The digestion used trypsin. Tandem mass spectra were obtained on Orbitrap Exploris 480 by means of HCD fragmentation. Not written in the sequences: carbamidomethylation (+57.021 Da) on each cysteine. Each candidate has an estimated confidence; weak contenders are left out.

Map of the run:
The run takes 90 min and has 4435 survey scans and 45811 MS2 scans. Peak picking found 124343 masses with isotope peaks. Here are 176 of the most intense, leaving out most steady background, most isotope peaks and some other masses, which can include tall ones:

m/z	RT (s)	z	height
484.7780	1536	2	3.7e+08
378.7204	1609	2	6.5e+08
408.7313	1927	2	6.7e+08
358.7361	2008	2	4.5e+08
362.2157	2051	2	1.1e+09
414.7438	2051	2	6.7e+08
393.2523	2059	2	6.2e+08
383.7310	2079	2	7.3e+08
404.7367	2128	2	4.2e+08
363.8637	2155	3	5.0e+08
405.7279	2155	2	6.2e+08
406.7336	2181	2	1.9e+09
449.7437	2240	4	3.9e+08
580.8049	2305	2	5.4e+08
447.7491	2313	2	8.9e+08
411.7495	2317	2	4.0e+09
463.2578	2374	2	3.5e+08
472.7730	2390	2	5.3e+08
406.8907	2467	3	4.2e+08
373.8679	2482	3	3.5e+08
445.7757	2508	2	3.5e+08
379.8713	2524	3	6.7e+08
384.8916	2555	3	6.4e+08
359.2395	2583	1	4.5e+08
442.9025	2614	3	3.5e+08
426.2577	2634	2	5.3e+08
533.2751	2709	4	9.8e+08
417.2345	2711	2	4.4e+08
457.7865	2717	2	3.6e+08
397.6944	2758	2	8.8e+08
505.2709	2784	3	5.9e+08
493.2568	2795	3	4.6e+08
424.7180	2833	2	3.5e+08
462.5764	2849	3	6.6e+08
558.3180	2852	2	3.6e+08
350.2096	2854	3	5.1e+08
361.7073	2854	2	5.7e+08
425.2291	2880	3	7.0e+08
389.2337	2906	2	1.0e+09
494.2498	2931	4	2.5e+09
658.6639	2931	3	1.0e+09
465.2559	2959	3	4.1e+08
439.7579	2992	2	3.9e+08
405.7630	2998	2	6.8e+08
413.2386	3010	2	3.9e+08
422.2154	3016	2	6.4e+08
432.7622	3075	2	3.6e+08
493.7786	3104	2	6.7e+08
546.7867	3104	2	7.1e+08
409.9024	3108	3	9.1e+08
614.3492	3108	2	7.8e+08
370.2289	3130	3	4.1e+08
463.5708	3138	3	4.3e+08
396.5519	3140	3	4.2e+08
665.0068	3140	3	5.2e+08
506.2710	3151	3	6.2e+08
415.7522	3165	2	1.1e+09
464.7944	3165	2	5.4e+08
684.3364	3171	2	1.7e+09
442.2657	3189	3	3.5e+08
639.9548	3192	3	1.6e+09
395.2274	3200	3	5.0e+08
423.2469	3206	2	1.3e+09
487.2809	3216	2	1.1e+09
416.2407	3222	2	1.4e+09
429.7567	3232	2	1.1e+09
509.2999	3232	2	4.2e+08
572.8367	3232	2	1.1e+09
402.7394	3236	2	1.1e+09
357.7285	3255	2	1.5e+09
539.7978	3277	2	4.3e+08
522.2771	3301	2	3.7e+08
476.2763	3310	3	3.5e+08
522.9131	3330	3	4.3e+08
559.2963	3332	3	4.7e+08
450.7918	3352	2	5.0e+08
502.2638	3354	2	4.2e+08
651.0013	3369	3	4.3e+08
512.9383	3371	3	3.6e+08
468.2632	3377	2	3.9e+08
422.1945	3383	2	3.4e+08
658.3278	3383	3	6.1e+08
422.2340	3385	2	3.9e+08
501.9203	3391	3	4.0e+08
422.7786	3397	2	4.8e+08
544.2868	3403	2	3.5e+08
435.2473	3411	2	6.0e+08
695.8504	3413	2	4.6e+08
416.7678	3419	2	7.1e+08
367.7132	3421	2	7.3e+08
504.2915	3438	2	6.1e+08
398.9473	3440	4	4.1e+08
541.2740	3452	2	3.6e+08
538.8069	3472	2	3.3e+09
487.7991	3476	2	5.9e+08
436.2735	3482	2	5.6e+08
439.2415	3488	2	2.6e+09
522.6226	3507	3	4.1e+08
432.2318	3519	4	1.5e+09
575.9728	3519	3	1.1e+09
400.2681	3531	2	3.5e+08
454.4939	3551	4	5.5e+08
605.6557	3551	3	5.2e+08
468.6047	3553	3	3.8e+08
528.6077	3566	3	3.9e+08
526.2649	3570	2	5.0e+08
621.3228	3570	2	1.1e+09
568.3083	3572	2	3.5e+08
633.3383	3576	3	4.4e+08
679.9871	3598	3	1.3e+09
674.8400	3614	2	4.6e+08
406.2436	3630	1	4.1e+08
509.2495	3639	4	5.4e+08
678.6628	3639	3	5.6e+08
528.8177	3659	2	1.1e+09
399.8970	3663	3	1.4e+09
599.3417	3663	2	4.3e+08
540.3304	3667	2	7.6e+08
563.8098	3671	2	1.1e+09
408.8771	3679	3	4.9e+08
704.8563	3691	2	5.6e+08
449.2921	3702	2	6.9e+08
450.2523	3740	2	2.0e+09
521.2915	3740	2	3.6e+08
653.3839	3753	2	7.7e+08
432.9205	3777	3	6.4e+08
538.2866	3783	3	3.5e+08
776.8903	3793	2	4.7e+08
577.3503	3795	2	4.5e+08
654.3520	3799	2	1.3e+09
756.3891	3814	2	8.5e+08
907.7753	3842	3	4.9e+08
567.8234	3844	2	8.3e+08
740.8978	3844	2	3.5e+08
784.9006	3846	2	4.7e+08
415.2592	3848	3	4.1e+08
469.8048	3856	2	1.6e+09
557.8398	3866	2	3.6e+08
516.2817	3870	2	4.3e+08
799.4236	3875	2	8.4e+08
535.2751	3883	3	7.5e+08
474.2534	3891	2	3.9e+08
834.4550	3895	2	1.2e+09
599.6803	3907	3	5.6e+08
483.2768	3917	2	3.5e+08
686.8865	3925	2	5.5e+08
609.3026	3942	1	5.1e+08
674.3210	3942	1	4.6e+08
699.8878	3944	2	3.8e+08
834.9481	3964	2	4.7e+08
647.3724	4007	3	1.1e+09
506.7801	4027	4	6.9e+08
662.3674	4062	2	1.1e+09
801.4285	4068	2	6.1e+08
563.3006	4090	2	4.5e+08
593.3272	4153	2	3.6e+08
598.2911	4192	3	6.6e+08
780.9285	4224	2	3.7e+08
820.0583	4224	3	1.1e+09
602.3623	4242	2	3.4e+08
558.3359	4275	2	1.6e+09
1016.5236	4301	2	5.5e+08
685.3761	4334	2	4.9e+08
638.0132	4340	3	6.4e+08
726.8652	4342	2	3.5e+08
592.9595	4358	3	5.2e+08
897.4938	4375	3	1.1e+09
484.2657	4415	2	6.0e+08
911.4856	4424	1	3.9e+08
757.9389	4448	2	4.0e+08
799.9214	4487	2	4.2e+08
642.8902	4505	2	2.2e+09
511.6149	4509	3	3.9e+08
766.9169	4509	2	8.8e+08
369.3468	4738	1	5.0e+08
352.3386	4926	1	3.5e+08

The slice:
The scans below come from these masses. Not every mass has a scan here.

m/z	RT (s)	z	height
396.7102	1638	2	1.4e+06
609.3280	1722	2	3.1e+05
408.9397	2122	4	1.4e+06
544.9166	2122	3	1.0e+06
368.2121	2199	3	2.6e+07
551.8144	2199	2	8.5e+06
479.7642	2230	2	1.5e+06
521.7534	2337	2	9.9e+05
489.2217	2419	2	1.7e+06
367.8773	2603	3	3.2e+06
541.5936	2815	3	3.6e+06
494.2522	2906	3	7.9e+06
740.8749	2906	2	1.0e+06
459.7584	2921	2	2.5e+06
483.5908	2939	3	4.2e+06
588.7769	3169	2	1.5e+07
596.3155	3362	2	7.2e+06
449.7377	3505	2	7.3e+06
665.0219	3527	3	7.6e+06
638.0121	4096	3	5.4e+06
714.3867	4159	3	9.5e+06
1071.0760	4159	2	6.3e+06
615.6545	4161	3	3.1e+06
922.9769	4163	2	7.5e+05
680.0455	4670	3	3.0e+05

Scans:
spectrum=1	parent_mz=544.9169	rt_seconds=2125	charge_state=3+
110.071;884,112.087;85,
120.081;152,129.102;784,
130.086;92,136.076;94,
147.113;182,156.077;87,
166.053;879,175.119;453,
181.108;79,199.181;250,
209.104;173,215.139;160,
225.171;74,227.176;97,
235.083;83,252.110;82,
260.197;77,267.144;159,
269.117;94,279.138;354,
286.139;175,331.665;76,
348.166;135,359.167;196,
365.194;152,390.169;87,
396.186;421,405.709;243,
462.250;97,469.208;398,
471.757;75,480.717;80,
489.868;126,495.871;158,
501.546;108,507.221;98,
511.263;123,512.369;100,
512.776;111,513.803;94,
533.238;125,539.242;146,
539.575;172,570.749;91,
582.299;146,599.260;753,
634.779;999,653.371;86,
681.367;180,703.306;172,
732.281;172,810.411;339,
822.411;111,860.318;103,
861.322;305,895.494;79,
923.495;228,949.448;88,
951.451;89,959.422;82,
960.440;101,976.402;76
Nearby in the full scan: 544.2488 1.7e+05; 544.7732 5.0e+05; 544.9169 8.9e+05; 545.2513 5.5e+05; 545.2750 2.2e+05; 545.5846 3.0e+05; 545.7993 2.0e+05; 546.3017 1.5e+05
Suggested sequence: LNHAGFSDEESRDR
Probability: 0.99
Fragment annotation:
* 110.071 = immonium H
* 112.087 = immonium R-NH3
* 120.081 = immonium F
* 175.119 = y1
* 267.144 = y4 2+
* 331.665 = y5 2+
* 348.166 = b3-NH3
* 359.167 = int SRD
* 365.194 = b3
* 396.186 = y6 2+
* 469.208 = y12 3+
* 507.221 = y13 3+
* 539.242 = prec-NH3 3+
* 539.575 = prec-NH3 3+ isotope
* 570.749 = y9 2+
* 599.260 = y10 2+
* 634.779 = y11 2+
* 703.306 = y12 2+
* 976.402 = y8-NH3

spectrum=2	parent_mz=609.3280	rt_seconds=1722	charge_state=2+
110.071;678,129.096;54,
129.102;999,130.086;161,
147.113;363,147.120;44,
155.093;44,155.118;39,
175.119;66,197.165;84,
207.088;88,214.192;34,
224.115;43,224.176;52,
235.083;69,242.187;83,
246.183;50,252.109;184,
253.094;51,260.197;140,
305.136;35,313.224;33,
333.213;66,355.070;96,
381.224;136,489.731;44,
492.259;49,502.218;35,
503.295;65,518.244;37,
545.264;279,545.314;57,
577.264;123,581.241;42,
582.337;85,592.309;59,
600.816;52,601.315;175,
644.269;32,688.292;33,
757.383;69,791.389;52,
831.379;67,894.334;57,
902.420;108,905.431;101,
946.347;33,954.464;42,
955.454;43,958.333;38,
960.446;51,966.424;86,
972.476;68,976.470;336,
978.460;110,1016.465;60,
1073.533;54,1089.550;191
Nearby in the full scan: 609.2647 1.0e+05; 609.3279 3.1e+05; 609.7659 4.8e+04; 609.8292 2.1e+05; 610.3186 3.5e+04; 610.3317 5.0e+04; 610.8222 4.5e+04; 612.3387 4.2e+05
Suggested sequence: KLANNSEQSVK
Probability: 0.99
Fragment annotation:
* 129.102 = y1-H2O
* 130.086 = y1-NH3
* 147.113 = y1
* 214.192 = a2
* 224.176 = b2-H2O
* 242.187 = b2
* 246.183 = y2
* 313.224 = b3
* 333.213 = y3
* 600.816 = prec-NH3 2+
* 757.383 = b7
* 791.389 = y7
* 905.431 = y8
* 954.464 = b9-H2O
* 955.454 = b9-NH3
* 972.476 = b9
* 976.470 = y9
* 1089.550 = y10

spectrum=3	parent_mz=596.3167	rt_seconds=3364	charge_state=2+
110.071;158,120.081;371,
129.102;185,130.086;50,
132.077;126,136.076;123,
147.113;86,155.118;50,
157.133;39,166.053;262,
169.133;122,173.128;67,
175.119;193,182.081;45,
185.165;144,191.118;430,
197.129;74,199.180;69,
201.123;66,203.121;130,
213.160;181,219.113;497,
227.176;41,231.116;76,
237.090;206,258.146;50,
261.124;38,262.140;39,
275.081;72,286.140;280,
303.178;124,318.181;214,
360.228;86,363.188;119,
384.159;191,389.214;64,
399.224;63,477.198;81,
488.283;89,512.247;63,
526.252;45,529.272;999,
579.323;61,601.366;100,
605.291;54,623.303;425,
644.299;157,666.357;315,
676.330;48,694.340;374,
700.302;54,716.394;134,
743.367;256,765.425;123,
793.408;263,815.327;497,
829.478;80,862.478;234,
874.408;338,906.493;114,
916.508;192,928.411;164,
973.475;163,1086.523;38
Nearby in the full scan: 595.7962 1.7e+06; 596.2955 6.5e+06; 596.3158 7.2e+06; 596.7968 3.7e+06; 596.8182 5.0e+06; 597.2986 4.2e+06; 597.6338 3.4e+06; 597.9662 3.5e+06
Suggested sequence: GDILVAPYTDK
Probability: 0.99
Fragment annotation:
* 129.102 = y1-H2O
* 130.086 = y1-NH3
* 136.076 = immonium Y
* 147.113 = y1
* 258.146 = a3
* 262.140 = y2
* 286.140 = b3
* 363.188 = y3
* 399.224 = b4
* 477.198 = int PYTD
* 526.252 = y4
* 605.291 = y5-H2O
* 623.303 = y5
* 676.330 = y6-H2O
* 694.340 = y6
* 793.408 = y7
* 906.493 = y8

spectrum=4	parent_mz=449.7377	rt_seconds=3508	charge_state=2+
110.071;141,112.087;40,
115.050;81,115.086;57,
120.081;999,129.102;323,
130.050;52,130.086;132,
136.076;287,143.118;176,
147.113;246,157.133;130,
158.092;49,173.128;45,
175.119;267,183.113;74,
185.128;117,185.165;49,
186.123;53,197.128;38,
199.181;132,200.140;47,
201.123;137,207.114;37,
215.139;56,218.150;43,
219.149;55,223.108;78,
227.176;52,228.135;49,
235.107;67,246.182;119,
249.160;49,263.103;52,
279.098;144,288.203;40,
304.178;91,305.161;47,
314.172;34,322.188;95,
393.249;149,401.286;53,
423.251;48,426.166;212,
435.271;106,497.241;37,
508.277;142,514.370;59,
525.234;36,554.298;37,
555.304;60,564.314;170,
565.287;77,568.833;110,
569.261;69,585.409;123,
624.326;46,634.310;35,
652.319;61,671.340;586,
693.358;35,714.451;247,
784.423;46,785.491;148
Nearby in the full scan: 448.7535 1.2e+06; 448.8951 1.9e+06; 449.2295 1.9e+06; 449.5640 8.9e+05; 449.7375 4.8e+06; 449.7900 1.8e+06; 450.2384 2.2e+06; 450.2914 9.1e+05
Suggested sequence: GGIYDFVK
Probability: 0.99
Fragment annotation:
* 115.050 = b2
* 120.081 = immonium F
* 129.102 = y1-H2O
* 130.086 = y1-NH3
* 136.076 = immonium Y
* 147.113 = y1
* 200.140 = a3
* 228.135 = b3
* 246.182 = y2
* 393.249 = y3
* 426.166 = int YDF
* 508.277 = y4
* 525.234 = int YDFV
* 671.340 = y5
* 784.423 = y6

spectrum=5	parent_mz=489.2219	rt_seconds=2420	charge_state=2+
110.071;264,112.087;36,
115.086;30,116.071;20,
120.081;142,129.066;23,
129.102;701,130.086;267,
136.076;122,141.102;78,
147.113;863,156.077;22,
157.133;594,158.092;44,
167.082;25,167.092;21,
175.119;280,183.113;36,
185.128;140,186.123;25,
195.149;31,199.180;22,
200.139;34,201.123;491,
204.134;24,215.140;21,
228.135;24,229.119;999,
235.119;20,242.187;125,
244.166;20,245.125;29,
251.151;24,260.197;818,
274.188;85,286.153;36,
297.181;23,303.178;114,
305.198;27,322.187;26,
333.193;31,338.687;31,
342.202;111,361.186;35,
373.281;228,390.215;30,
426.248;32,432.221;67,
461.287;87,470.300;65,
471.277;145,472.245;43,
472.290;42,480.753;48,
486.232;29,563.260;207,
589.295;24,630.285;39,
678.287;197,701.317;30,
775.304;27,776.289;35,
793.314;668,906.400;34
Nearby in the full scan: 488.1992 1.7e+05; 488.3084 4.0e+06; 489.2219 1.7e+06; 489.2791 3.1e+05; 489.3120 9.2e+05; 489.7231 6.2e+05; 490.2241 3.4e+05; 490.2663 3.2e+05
Suggested sequence: ALDDMEQR
Probability: 0.99
Fragment annotation:
* 112.087 = immonium R-NH3
* 157.133 = a2
* 158.092 = y1-NH3
* 175.119 = y1
* 185.128 = b2
* 286.153 = y2-NH3
* 303.178 = y2
* 432.221 = y3
* 563.260 = y4
* 678.287 = y5
* 775.304 = y6-H2O
* 776.289 = y6-NH3
* 793.314 = y6
* 906.400 = y7

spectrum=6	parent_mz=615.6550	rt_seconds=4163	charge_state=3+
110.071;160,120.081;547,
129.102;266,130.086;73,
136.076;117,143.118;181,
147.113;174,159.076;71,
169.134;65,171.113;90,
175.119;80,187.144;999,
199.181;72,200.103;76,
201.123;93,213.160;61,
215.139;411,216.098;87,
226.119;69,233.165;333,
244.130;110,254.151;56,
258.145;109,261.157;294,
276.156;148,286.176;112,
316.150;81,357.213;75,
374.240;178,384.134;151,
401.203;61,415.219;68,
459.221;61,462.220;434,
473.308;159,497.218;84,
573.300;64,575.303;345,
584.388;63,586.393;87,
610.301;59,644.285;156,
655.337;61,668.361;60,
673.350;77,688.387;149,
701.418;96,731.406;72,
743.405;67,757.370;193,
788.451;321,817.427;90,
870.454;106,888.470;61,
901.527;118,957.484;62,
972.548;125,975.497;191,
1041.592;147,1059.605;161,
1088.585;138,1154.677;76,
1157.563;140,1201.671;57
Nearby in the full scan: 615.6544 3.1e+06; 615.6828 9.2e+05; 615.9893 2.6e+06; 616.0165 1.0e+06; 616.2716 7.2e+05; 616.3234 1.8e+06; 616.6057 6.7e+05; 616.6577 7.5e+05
Suggested sequence: LFMDHLISAEIIGEEK
Probability: 0.99
Fragment annotation:
* 110.071 = immonium H
* 120.081 = immonium F
* 129.102 = y1-H2O
* 130.086 = y1-NH3
* 143.118 = int IG-CO
* 147.113 = y1
* 159.076 = int SA
* 171.113 = int IG
* 201.123 = int IS
* 233.165 = a2
* 258.145 = y2-H2O
* 261.157 = b2
* 276.156 = y2
* 384.134 = int MDH
* 401.203 = int ISAE
* 462.220 = y4
* 497.218 = int MDHL
* 575.303 = y5
* 644.285 = b5
* 688.387 = y6
* 757.370 = b6
* 817.427 = y7
* 870.454 = b7
* 888.470 = y8
* 957.484 = b8
* 975.497 = y9
* 1088.585 = y10
* 1157.563 = b10
* 1201.671 = y11

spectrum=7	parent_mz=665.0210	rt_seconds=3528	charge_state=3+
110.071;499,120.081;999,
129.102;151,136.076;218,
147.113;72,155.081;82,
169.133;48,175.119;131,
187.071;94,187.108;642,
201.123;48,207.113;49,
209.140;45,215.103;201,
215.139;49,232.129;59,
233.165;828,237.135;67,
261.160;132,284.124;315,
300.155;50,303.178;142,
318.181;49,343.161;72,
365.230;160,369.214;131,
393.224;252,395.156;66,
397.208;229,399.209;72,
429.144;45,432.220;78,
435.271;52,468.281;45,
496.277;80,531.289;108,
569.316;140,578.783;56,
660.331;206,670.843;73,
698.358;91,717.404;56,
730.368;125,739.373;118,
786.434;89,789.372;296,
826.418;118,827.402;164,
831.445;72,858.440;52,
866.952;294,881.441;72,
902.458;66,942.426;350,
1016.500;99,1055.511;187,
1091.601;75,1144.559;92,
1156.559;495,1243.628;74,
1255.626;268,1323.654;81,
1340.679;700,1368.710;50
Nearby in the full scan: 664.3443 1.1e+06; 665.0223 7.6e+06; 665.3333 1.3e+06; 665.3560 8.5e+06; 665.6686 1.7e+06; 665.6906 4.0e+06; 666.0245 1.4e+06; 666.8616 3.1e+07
Suggested sequence: FIGVVHPVQNLEEVEQR
Probability: 0.99
Fragment annotation:
* 110.071 = immonium H
* 120.081 = immonium F
* 175.119 = y1
* 209.140 = int VH-CO
* 233.165 = a2
* 237.135 = int VH
* 261.160 = b2
* 303.178 = y2
* 318.181 = b3
* 393.224 = int GVVH
* 432.220 = y3
* 531.289 = y4
* 660.331 = y5
* 670.843 = y11 2+
* 730.368 = y12-H2O 2+
* 739.373 = y12 2+
* 789.372 = y6
* 858.440 = y15-NH3 2+
* 866.952 = y15 2+
* 902.458 = y7
* 1016.500 = y8
* 1091.601 = b10
* 1144.559 = y9
* 1243.628 = y10
* 1323.654 = y11-NH3
* 1340.679 = y11
Apparently also in the isolation window: DVQPGEIVTIDEEGLHSR (3+, m/z 665.33): b2 215.103, b3 343.161, y3 399.209, y5 569.316, y6 698.358, y7 827.402, y8 942.426, y9 1055.511, y10 1156.559, y11 1255.626, y12 1368.710

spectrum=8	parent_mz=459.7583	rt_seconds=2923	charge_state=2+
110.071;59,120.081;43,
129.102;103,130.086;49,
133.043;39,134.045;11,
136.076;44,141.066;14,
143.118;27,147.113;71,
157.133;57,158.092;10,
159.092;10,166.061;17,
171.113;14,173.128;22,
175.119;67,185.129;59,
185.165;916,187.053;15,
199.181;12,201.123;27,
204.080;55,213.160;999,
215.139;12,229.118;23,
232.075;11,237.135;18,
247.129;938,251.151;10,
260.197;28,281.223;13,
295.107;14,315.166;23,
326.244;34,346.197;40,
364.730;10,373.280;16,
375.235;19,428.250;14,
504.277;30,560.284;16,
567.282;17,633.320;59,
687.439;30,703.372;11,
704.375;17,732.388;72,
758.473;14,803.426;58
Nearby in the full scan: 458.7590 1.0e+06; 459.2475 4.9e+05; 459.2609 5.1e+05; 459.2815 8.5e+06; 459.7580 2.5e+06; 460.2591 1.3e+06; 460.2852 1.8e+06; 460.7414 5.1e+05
Suggested sequence: CANSILIK
Probability: 0.90
Fragment annotation:
* 129.102 = y1-H2O
* 130.086 = y1-NH3
* 133.043 = a1
* 134.045 = a1 isotope
* 147.113 = y1
* 204.080 = a2
* 232.075 = b2
* 260.197 = y2
* 373.280 = y3
* 687.439 = y6
* 758.473 = y7

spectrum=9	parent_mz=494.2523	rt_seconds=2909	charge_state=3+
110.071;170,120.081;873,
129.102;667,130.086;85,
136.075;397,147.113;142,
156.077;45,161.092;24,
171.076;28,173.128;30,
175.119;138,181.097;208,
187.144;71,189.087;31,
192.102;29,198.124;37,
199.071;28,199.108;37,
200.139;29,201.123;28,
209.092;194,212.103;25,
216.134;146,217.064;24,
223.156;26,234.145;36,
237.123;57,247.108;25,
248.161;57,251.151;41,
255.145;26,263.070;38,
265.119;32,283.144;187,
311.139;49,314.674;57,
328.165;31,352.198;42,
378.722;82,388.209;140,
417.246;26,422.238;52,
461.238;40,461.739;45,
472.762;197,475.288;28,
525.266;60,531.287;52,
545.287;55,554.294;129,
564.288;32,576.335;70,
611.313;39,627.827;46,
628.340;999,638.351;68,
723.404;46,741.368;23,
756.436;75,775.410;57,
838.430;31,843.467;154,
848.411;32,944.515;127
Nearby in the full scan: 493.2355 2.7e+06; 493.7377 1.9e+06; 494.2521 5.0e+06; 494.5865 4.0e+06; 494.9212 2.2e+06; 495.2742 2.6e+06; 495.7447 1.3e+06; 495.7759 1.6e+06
Suggested sequence: EPFYTSKPNLER
Probability: 0.99
Fragment annotation:
* 120.081 = immonium F
* 136.075 = immonium Y
* 161.092 = int TS-CO
* 171.076 = int TS-H2O
* 175.119 = y1
* 189.087 = int TS
* 198.124 = int SK-H2O
* 199.108 = a2
* 209.092 = b2-H2O
* 212.103 = int PN
* 216.134 = int SK
* 237.123 = int YT-CO
* 247.108 = int YT-H2O
* 265.119 = int YT
* 283.144 = int FY-CO
* 311.139 = int FY
* 314.674 = y5 2+
* 378.722 = y6 2+
* 417.246 = y3
* 422.238 = y7 2+
* 472.762 = y8 2+
* 531.287 = y4
* 545.287 = y9-H2O 2+
* 554.294 = y9 2+
* 611.313 = y5-NH3
* 627.827 = y10 2+
* 628.340 = y5
* 756.436 = y6
* 843.467 = y7
* 944.515 = y8

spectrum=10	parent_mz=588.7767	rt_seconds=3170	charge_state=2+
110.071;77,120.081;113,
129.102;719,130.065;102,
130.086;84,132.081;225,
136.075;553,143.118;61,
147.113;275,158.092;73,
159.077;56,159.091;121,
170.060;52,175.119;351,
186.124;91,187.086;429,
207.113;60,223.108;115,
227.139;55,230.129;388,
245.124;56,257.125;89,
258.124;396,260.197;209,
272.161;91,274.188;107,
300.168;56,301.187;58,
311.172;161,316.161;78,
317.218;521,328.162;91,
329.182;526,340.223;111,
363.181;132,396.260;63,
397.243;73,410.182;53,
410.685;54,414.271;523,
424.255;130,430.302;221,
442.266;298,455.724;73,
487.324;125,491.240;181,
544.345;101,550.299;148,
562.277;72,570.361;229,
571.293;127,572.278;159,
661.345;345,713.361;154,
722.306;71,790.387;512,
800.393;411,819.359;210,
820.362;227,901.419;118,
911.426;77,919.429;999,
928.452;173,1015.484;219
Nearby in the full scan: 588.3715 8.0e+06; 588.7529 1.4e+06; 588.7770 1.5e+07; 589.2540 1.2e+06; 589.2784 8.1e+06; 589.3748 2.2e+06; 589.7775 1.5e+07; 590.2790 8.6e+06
Suggested sequence: AWEEAVQGMR
Probability: 0.98
Fragment annotation:
* 158.092 = y1-NH3
* 159.091 = immonium W
* 175.119 = y1
* 230.129 = a2
* 258.124 = b2
* 363.181 = y3
* 491.240 = y4
* 661.345 = y6
* 790.387 = y7
* 901.419 = y8-H2O
* 919.429 = y8

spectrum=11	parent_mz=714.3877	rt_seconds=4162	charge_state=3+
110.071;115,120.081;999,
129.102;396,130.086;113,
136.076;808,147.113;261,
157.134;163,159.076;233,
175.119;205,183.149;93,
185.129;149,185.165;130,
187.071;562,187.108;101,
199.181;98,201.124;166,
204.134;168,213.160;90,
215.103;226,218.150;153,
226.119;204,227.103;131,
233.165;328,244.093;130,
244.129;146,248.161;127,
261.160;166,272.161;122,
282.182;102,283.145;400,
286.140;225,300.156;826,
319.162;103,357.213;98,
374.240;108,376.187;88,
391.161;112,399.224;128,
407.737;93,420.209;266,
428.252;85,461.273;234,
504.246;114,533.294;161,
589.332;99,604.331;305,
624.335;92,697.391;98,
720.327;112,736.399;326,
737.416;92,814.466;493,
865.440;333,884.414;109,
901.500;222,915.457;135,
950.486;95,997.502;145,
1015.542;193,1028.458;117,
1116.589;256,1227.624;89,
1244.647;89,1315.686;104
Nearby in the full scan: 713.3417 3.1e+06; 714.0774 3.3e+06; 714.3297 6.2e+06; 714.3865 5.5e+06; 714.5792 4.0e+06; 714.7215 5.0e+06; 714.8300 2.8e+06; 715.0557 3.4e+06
Suggested sequence: DALVGSVLAAQTNSPIALTDGK
Probability: 0.99
Fragment annotation:
* 129.102 = y1-H2O
* 130.086 = y1-NH3
* 147.113 = y1
* 159.076 = a2
* 187.071 = b2
* 187.108 = y2-NH3
* 204.134 = y2
* 226.119 = int VGS-H2O
* 244.129 = int VGS
* 272.161 = a3
* 282.182 = int PIA
* 300.156 = b3
* 319.162 = y3
* 357.213 = int LVGS
* 399.224 = b4
* 407.737 = y8 2+
* 420.209 = y4
* 533.294 = y5
* 604.331 = y6
* 624.335 = b7-H2O
* 737.416 = b8-H2O
* 814.466 = y8
* 901.500 = y9
* 1015.542 = y10
* 1116.589 = y11
* 1227.624 = y12-NH3
* 1244.647 = y12
* 1315.686 = y13

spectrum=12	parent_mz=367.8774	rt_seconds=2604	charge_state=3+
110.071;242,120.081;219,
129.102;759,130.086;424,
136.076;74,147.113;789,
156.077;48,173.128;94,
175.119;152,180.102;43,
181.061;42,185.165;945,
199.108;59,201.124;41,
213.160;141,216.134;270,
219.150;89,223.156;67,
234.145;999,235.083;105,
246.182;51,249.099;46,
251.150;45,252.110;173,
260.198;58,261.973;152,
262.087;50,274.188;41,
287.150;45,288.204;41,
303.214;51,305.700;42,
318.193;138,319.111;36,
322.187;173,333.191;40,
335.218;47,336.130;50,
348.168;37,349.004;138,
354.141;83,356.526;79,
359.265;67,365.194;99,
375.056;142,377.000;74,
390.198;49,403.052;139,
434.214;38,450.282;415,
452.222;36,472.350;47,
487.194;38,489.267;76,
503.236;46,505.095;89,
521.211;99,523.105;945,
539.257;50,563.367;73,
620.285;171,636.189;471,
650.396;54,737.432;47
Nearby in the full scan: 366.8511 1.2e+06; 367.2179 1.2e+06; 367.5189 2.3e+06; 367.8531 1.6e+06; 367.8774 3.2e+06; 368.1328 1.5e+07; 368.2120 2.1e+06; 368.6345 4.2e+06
Suggested sequence: NHLSSIFRK
Probability: 0.99
Fragment annotation:
* 110.071 = immonium H
* 120.081 = immonium F
* 129.102 = y1-H2O
* 130.086 = y1-NH3
* 147.113 = y1
* 235.083 = b2-NH3
* 252.110 = b2
* 303.214 = y2
* 348.168 = b3-NH3
* 365.194 = b3
* 434.214 = b4-H2O
* 450.282 = y3
* 452.222 = b4
* 539.257 = b5
* 563.367 = y4
* 650.396 = y5
* 737.432 = y6

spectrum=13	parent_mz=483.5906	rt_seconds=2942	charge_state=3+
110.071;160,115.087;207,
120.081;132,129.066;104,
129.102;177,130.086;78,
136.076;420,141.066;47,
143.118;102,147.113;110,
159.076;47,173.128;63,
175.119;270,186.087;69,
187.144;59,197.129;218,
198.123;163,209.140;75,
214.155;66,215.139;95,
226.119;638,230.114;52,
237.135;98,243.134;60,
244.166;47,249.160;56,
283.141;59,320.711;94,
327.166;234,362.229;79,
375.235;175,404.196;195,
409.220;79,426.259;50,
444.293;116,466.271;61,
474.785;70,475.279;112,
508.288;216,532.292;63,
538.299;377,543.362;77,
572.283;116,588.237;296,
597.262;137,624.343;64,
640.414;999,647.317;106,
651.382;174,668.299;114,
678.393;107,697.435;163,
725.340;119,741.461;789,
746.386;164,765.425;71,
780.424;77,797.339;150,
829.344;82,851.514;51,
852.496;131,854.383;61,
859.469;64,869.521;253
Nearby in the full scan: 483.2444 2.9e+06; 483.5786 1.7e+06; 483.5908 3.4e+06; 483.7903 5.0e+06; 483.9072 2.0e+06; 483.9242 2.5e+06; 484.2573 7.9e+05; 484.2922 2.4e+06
Suggested sequence: QIANYLVDKPCK
Probability: 0.90
Fragment annotation:
* 129.102 = y1-H2O
* 130.086 = y1-NH3
* 136.076 = immonium Y
* 147.113 = y1
* 214.155 = a2
* 404.196 = y3
* 409.220 = b4-H2O
* 532.292 = y4
* 572.283 = b5-H2O
* 647.317 = y5
* 746.386 = y6
* 859.469 = y7
Apparently also in the isolation window: HVSESGAELYSIR (3+, m/z 483.25): y1 175.119, b2 237.135, y3 375.235, y4 538.299, b6 597.262, y5 651.382, b7 668.299, y6 780.424, b8 797.339

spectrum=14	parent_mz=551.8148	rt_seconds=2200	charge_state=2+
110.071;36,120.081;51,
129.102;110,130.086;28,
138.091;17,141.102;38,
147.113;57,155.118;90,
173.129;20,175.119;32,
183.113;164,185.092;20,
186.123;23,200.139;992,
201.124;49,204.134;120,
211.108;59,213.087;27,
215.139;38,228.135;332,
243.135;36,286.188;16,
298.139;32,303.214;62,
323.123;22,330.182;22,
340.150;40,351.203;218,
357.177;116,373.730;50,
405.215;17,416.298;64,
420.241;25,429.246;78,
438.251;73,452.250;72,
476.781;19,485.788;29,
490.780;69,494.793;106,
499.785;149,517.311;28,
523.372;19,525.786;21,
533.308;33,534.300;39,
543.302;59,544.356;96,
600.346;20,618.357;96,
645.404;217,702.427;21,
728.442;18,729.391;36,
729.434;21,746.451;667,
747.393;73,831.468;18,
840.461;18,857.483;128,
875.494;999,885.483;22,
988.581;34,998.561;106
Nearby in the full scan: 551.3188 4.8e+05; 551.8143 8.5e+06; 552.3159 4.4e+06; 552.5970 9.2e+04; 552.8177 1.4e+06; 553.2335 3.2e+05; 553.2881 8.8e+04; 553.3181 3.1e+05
Suggested sequence: NLETTQIRK
Probability: 0.99
Fragment annotation:
* 129.102 = y1-H2O
* 130.086 = y1-NH3
* 147.113 = y1
* 200.139 = a2
* 211.108 = b2-NH3
* 215.139 = int LE-CO
* 228.135 = b2
* 243.135 = int LE
* 286.188 = y2-NH3
* 303.214 = y2
* 340.150 = b3-NH3
* 357.177 = b3
* 373.730 = y6 2+
* 416.298 = y3
* 429.246 = y7-H2O 2+
* 438.251 = y7 2+
* 485.788 = y8-H2O 2+
* 494.793 = y8 2+
* 543.302 = prec-NH3 2+
* 544.356 = y4
* 645.404 = y5
* 728.442 = y6-H2O
* 746.451 = y6
* 857.483 = y7-H2O
* 875.494 = y7
* 988.581 = y8

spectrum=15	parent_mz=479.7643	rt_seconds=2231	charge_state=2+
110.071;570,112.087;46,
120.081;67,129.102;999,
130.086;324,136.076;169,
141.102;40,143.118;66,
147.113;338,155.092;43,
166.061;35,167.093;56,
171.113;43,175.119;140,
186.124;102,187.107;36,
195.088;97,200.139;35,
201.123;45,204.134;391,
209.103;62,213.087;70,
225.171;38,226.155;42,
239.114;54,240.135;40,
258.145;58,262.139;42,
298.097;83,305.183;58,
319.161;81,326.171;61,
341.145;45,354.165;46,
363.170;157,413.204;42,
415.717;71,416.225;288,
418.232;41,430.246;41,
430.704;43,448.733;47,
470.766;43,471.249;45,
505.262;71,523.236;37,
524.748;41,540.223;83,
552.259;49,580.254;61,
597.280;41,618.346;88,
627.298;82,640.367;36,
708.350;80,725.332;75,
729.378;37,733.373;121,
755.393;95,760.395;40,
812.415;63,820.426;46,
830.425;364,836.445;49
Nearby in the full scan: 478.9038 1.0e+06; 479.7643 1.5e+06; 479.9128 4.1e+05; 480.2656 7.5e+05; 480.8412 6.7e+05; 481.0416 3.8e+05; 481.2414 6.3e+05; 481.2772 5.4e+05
Suggested sequence: KPDLSVDGK
Probability: 0.99
Fragment annotation:
* 129.102 = y1-H2O
* 130.086 = y1-NH3
* 147.113 = y1
* 186.124 = y2-H2O
* 187.107 = y2-NH3
* 204.134 = y2
* 226.155 = b2
* 319.161 = y3
* 326.171 = int PDL
* 413.204 = int PDLS
* 415.717 = y8 2+
* 418.232 = y4
* 471.249 = prec-NH3 2+
* 505.262 = y5
* 618.346 = y6
* 627.298 = int PDLSVD
* 640.367 = b6
* 733.373 = y7
* 755.393 = b7
* 812.415 = b8
* 830.425 = y8

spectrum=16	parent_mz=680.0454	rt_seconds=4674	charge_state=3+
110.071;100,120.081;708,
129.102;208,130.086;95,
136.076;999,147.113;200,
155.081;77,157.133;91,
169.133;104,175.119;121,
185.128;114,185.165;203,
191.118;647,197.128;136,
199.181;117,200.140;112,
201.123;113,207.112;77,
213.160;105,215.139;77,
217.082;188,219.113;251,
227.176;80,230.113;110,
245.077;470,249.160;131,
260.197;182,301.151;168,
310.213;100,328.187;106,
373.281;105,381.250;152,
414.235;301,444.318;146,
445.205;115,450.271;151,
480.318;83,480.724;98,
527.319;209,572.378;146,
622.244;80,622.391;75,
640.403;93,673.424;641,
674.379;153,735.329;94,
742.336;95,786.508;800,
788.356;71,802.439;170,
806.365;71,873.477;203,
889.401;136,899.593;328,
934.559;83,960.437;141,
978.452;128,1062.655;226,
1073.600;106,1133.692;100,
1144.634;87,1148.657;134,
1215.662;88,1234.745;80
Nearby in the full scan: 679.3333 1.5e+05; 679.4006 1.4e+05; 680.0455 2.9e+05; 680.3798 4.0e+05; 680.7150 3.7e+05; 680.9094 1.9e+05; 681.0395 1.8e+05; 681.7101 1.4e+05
Suggested sequence: no peptide assigned
Several fragments fit a peptide of similar m/z: AFGGSDSLATAYIITQAILK (3+, m/z 680.71): y1 147.113, b2 219.113, y2 260.197, y3 373.281, y4 444.318, y5 572.378, b7 622.244, y6 673.424, b8 735.329, y7 786.508, b9 806.365, y8 899.593, b11 978.452, y9 1062.655, y10 1133.692, y11 1234.745

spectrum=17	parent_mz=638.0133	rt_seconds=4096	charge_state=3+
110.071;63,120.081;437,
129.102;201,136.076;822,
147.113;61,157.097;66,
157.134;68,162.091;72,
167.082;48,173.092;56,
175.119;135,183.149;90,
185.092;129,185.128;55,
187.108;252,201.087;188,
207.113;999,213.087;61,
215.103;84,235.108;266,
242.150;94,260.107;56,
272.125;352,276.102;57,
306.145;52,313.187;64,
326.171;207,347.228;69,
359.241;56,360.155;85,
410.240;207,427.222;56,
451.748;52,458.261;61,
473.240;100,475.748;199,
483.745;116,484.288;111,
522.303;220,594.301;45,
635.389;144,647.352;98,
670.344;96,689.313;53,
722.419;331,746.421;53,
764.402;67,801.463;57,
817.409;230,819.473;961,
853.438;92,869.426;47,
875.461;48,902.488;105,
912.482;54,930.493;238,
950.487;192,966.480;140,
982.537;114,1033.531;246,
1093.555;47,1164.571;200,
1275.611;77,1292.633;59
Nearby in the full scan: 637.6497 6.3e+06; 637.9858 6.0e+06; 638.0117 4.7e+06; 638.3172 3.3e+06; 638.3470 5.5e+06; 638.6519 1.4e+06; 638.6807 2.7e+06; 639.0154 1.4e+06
Suggested sequence: LKTDPDFLYPSIYALR
Probability: 0.99
Fragment annotation:
* 120.081 = immonium F
* 136.076 = immonium Y
* 157.097 = int PS-CO
* 157.134 = int AL-CO
* 167.082 = int PS-H2O
* 175.119 = y1
* 185.092 = int PS
* 185.128 = int AL
* 213.087 = int DP
* 359.241 = y3
* 360.155 = int PDF
* 410.240 = y7 2+
* 458.261 = b4
* 473.240 = int PDFL
* 522.303 = y4
* 635.389 = y5
* 670.344 = b6
* 722.419 = y6
* 801.463 = y7-H2O
* 817.409 = b7
* 819.473 = y7
* 912.482 = b8-H2O
* 930.493 = b8
* 982.537 = y8
* 1093.555 = b9
Apparently also in the isolation window: SFAEALQMGTEVYHSLK (3+, m/z 637.65): y1 147.113, b2 235.108, b3 306.145, y3 347.228, y4 484.288, y5 647.352, y6 746.421, y7 875.461, y9 1033.531, y10 1164.571, y11 1292.633

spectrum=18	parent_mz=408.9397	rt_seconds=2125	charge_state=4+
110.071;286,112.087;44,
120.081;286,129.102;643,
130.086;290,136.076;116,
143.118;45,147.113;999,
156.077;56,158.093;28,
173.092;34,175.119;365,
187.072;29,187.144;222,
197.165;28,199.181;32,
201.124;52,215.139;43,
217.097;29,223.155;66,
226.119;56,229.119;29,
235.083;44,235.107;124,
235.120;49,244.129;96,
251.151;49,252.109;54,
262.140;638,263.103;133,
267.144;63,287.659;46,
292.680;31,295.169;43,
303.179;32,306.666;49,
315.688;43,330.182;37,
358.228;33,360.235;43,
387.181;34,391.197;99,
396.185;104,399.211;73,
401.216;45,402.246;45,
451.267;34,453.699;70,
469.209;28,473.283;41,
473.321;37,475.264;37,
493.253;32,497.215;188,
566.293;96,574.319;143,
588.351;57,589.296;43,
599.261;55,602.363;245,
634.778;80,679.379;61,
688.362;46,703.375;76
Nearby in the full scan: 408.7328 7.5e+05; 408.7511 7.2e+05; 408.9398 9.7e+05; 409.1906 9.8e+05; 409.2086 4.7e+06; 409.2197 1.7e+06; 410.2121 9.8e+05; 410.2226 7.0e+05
The same neutral mass as scan 1, in a different charge state and at about the same time. Recurring here: that scan's y1, y4 2+, y6 2+, y10 2+, y11 2+ and y12 3+.
Suggested sequence: LNHAGFSDEESRDR
Probability: 0.99
Fragment annotation:
* 110.071 = immonium H
* 112.087 = immonium R-NH3
* 120.081 = immonium F
* 158.093 = y1-NH3
* 175.119 = y1
* 267.144 = y4 2+
* 387.181 = y6-H2O 2+
* 396.185 = y6 2+
* 453.699 = y7 2+
* 469.209 = y12 3+
* 493.253 = b5
* 497.215 = y8 2+
* 599.261 = y10 2+
* 634.778 = y11 2+

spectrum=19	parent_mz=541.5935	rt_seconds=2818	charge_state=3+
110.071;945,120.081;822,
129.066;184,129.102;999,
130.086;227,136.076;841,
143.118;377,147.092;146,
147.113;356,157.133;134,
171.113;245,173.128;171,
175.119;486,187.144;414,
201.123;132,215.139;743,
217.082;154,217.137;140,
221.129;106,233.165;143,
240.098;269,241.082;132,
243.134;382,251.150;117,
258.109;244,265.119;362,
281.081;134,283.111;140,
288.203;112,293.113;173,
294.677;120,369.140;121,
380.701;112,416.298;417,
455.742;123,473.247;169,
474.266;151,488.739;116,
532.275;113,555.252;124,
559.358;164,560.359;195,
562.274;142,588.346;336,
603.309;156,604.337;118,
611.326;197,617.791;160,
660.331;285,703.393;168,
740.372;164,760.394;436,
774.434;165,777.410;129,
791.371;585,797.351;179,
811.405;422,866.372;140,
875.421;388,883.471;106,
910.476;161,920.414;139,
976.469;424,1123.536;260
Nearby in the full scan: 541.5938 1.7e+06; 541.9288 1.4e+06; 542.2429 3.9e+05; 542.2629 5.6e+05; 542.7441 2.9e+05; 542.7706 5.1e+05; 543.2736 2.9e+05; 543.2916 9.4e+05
Suggested sequence: LEEQFTDGDGDLRK
Probability: 0.99
Fragment annotation:
* 120.081 = immonium F
* 129.102 = y1-H2O
* 130.086 = y1-NH3
* 147.113 = y1
* 215.139 = a2
* 243.134 = b2
* 294.677 = y5 2+
* 380.701 = y7 2+
* 416.298 = y3
* 488.739 = y9 2+
* 562.274 = y10 2+
* 588.346 = y5
* 617.791 = y11-NH3 2+
* 760.394 = y7
* 875.421 = y8
* 976.469 = y9
* 1123.536 = y10
Apparently also in the isolation window: YEMGEGIER (2+, m/z 542.24): y1 175.119, b2 293.113, y4 474.266, y5 603.309, y6 660.331, y7 791.371, y8 920.414

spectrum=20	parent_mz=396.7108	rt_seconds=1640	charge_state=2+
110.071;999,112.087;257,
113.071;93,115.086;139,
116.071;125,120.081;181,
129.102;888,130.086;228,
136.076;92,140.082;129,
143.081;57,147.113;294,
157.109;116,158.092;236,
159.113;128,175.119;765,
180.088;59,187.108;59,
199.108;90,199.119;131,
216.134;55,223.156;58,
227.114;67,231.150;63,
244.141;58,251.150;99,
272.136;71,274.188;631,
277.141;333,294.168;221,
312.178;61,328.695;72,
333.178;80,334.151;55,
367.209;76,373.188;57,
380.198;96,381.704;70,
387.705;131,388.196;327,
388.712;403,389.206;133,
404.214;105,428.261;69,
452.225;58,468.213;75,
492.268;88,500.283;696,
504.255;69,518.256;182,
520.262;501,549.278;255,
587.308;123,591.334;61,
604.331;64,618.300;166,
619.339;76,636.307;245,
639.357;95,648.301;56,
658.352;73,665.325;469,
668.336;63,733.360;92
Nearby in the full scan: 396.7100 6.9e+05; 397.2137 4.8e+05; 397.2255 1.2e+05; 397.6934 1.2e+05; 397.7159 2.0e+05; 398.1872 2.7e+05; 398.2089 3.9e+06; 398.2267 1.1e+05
Suggested sequence: RSPYGGR
Probability: 0.99
Fragment annotation:
* 112.087 = immonium R-NH3
* 136.076 = immonium Y
* 157.109 = y1-H2O
* 158.092 = y1-NH3
* 175.119 = y1
* 227.114 = b2-NH3
* 244.141 = b2
* 272.136 = y3-NH3
* 387.705 = prec-H2O 2+
* 388.196 = prec-NH3 2+
* 452.225 = y4
* 504.255 = b4
* 549.278 = y5
* 618.300 = b6
* 636.307 = y6

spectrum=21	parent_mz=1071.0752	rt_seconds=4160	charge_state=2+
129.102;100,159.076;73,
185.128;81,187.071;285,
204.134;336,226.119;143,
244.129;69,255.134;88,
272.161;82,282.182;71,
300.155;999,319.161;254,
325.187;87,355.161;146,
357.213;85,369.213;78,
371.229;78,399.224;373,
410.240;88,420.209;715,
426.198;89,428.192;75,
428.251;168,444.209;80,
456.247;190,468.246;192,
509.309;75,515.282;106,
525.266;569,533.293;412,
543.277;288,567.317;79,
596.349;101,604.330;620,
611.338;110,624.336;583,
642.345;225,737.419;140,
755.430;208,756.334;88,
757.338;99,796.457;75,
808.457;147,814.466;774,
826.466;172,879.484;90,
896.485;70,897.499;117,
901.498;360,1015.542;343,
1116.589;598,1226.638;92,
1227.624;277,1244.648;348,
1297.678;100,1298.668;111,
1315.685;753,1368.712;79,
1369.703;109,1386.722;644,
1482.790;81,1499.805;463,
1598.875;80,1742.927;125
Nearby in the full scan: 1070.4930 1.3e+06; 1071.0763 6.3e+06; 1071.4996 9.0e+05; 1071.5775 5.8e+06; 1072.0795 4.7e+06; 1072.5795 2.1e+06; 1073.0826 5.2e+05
Same neutral mass as scan 11, in a different charge state and at about the same time. Recurring here: scan 11's y5, y6, y8, y9, y10, y11, y12 and y13.
Suggested sequence: DALVGSVLAAQTNSPIALTDGK
Probability: 0.99
Fragment annotation:
* 129.102 = y1-H2O
* 159.076 = a2
* 185.128 = int AL
* 187.071 = b2
* 204.134 = y2
* 226.119 = int VGS-H2O
* 244.129 = int VGS
* 272.161 = a3
* 282.182 = int PIA
* 300.155 = b3
* 319.161 = y3
* 357.213 = int LVGS
* 369.213 = int SPIA
* 371.229 = a4
* 399.224 = b4
* 420.209 = y4
* 428.251 = a5
* 456.247 = b5
* 515.282 = y5-H2O
* 525.266 = b6-H2O
* 533.293 = y5
* 543.277 = b6
* 604.330 = y6
* 611.338 = int PIALTD
* 624.336 = b7-H2O
* 642.345 = b7
* 737.419 = b8-H2O
* 755.430 = b8
* 796.457 = y8-H2O
* 808.457 = b9-H2O
* 814.466 = y8
* 826.466 = b9
* 897.499 = b10
* 901.498 = y9
* 1015.542 = y10
* 1116.589 = y11
* 1226.638 = y12-H2O
* 1227.624 = y12-NH3
* 1244.648 = y12
* 1297.678 = y13-H2O
* 1298.668 = y13-NH3
* 1315.685 = y13
* 1368.712 = y14-H2O
* 1369.703 = y14-NH3
* 1386.722 = y14
* 1482.790 = y15-NH3
* 1499.805 = y15
* 1598.875 = y16
* 1742.927 = y18

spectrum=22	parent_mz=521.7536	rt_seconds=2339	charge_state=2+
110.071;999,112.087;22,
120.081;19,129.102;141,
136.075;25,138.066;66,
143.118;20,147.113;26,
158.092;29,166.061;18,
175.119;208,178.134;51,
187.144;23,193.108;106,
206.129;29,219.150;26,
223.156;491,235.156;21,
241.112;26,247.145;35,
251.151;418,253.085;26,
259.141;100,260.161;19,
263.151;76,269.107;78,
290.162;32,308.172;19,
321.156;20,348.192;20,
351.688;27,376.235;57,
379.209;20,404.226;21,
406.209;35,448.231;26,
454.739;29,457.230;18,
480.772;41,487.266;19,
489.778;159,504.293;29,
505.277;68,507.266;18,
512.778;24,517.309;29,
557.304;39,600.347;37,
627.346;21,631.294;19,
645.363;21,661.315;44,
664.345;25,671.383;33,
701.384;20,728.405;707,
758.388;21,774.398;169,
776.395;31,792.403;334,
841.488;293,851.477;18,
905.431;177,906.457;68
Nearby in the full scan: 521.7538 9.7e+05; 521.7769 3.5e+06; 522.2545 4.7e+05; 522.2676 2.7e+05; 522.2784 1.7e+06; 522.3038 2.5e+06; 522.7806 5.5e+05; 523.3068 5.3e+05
Suggested sequence: HMIIREDE
Probability: 0.95
Fragment annotation:
* 110.071 = immonium H
* 112.087 = immonium R-NH3
* 241.112 = a2
* 269.107 = b2
* 448.231 = b7 2+
* 661.315 = y5
* 774.398 = y6
* 905.431 = y7

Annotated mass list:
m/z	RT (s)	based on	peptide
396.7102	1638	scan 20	RSPYGGR
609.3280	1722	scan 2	KLANNSEQSVK
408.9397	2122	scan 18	LNHAGFSDEESRDR
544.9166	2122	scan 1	LNHAGFSDEESRDR
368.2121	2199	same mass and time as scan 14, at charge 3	NLETTQIRK
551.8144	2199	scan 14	NLETTQIRK
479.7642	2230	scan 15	KPDLSVDGK
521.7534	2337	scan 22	HMIIREDE
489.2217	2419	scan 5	ALDDMEQR
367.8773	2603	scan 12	NHLSSIFRK
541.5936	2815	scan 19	LEEQFTDGDGDLRK
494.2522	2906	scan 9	EPFYTSKPNLER
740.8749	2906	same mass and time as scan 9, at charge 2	EPFYTSKPNLER
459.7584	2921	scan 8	CANSILIK
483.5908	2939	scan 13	QIANYLVDKPCK
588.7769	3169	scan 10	AWEEAVQGMR
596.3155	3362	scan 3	GDILVAPYTDK
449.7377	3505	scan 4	GGIYDFVK
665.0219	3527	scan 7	FIGVVHPVQNLEEVEQR
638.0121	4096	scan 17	LKTDPDFLYPSIYALR
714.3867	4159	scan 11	DALVGSVLAAQTNSPIALTDGK
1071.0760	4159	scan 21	DALVGSVLAAQTNSPIALTDGK
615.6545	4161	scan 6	LFMDHLISAEIIGEEK
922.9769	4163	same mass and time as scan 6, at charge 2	LFMDHLISAEIIGEEK
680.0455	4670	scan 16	unassigned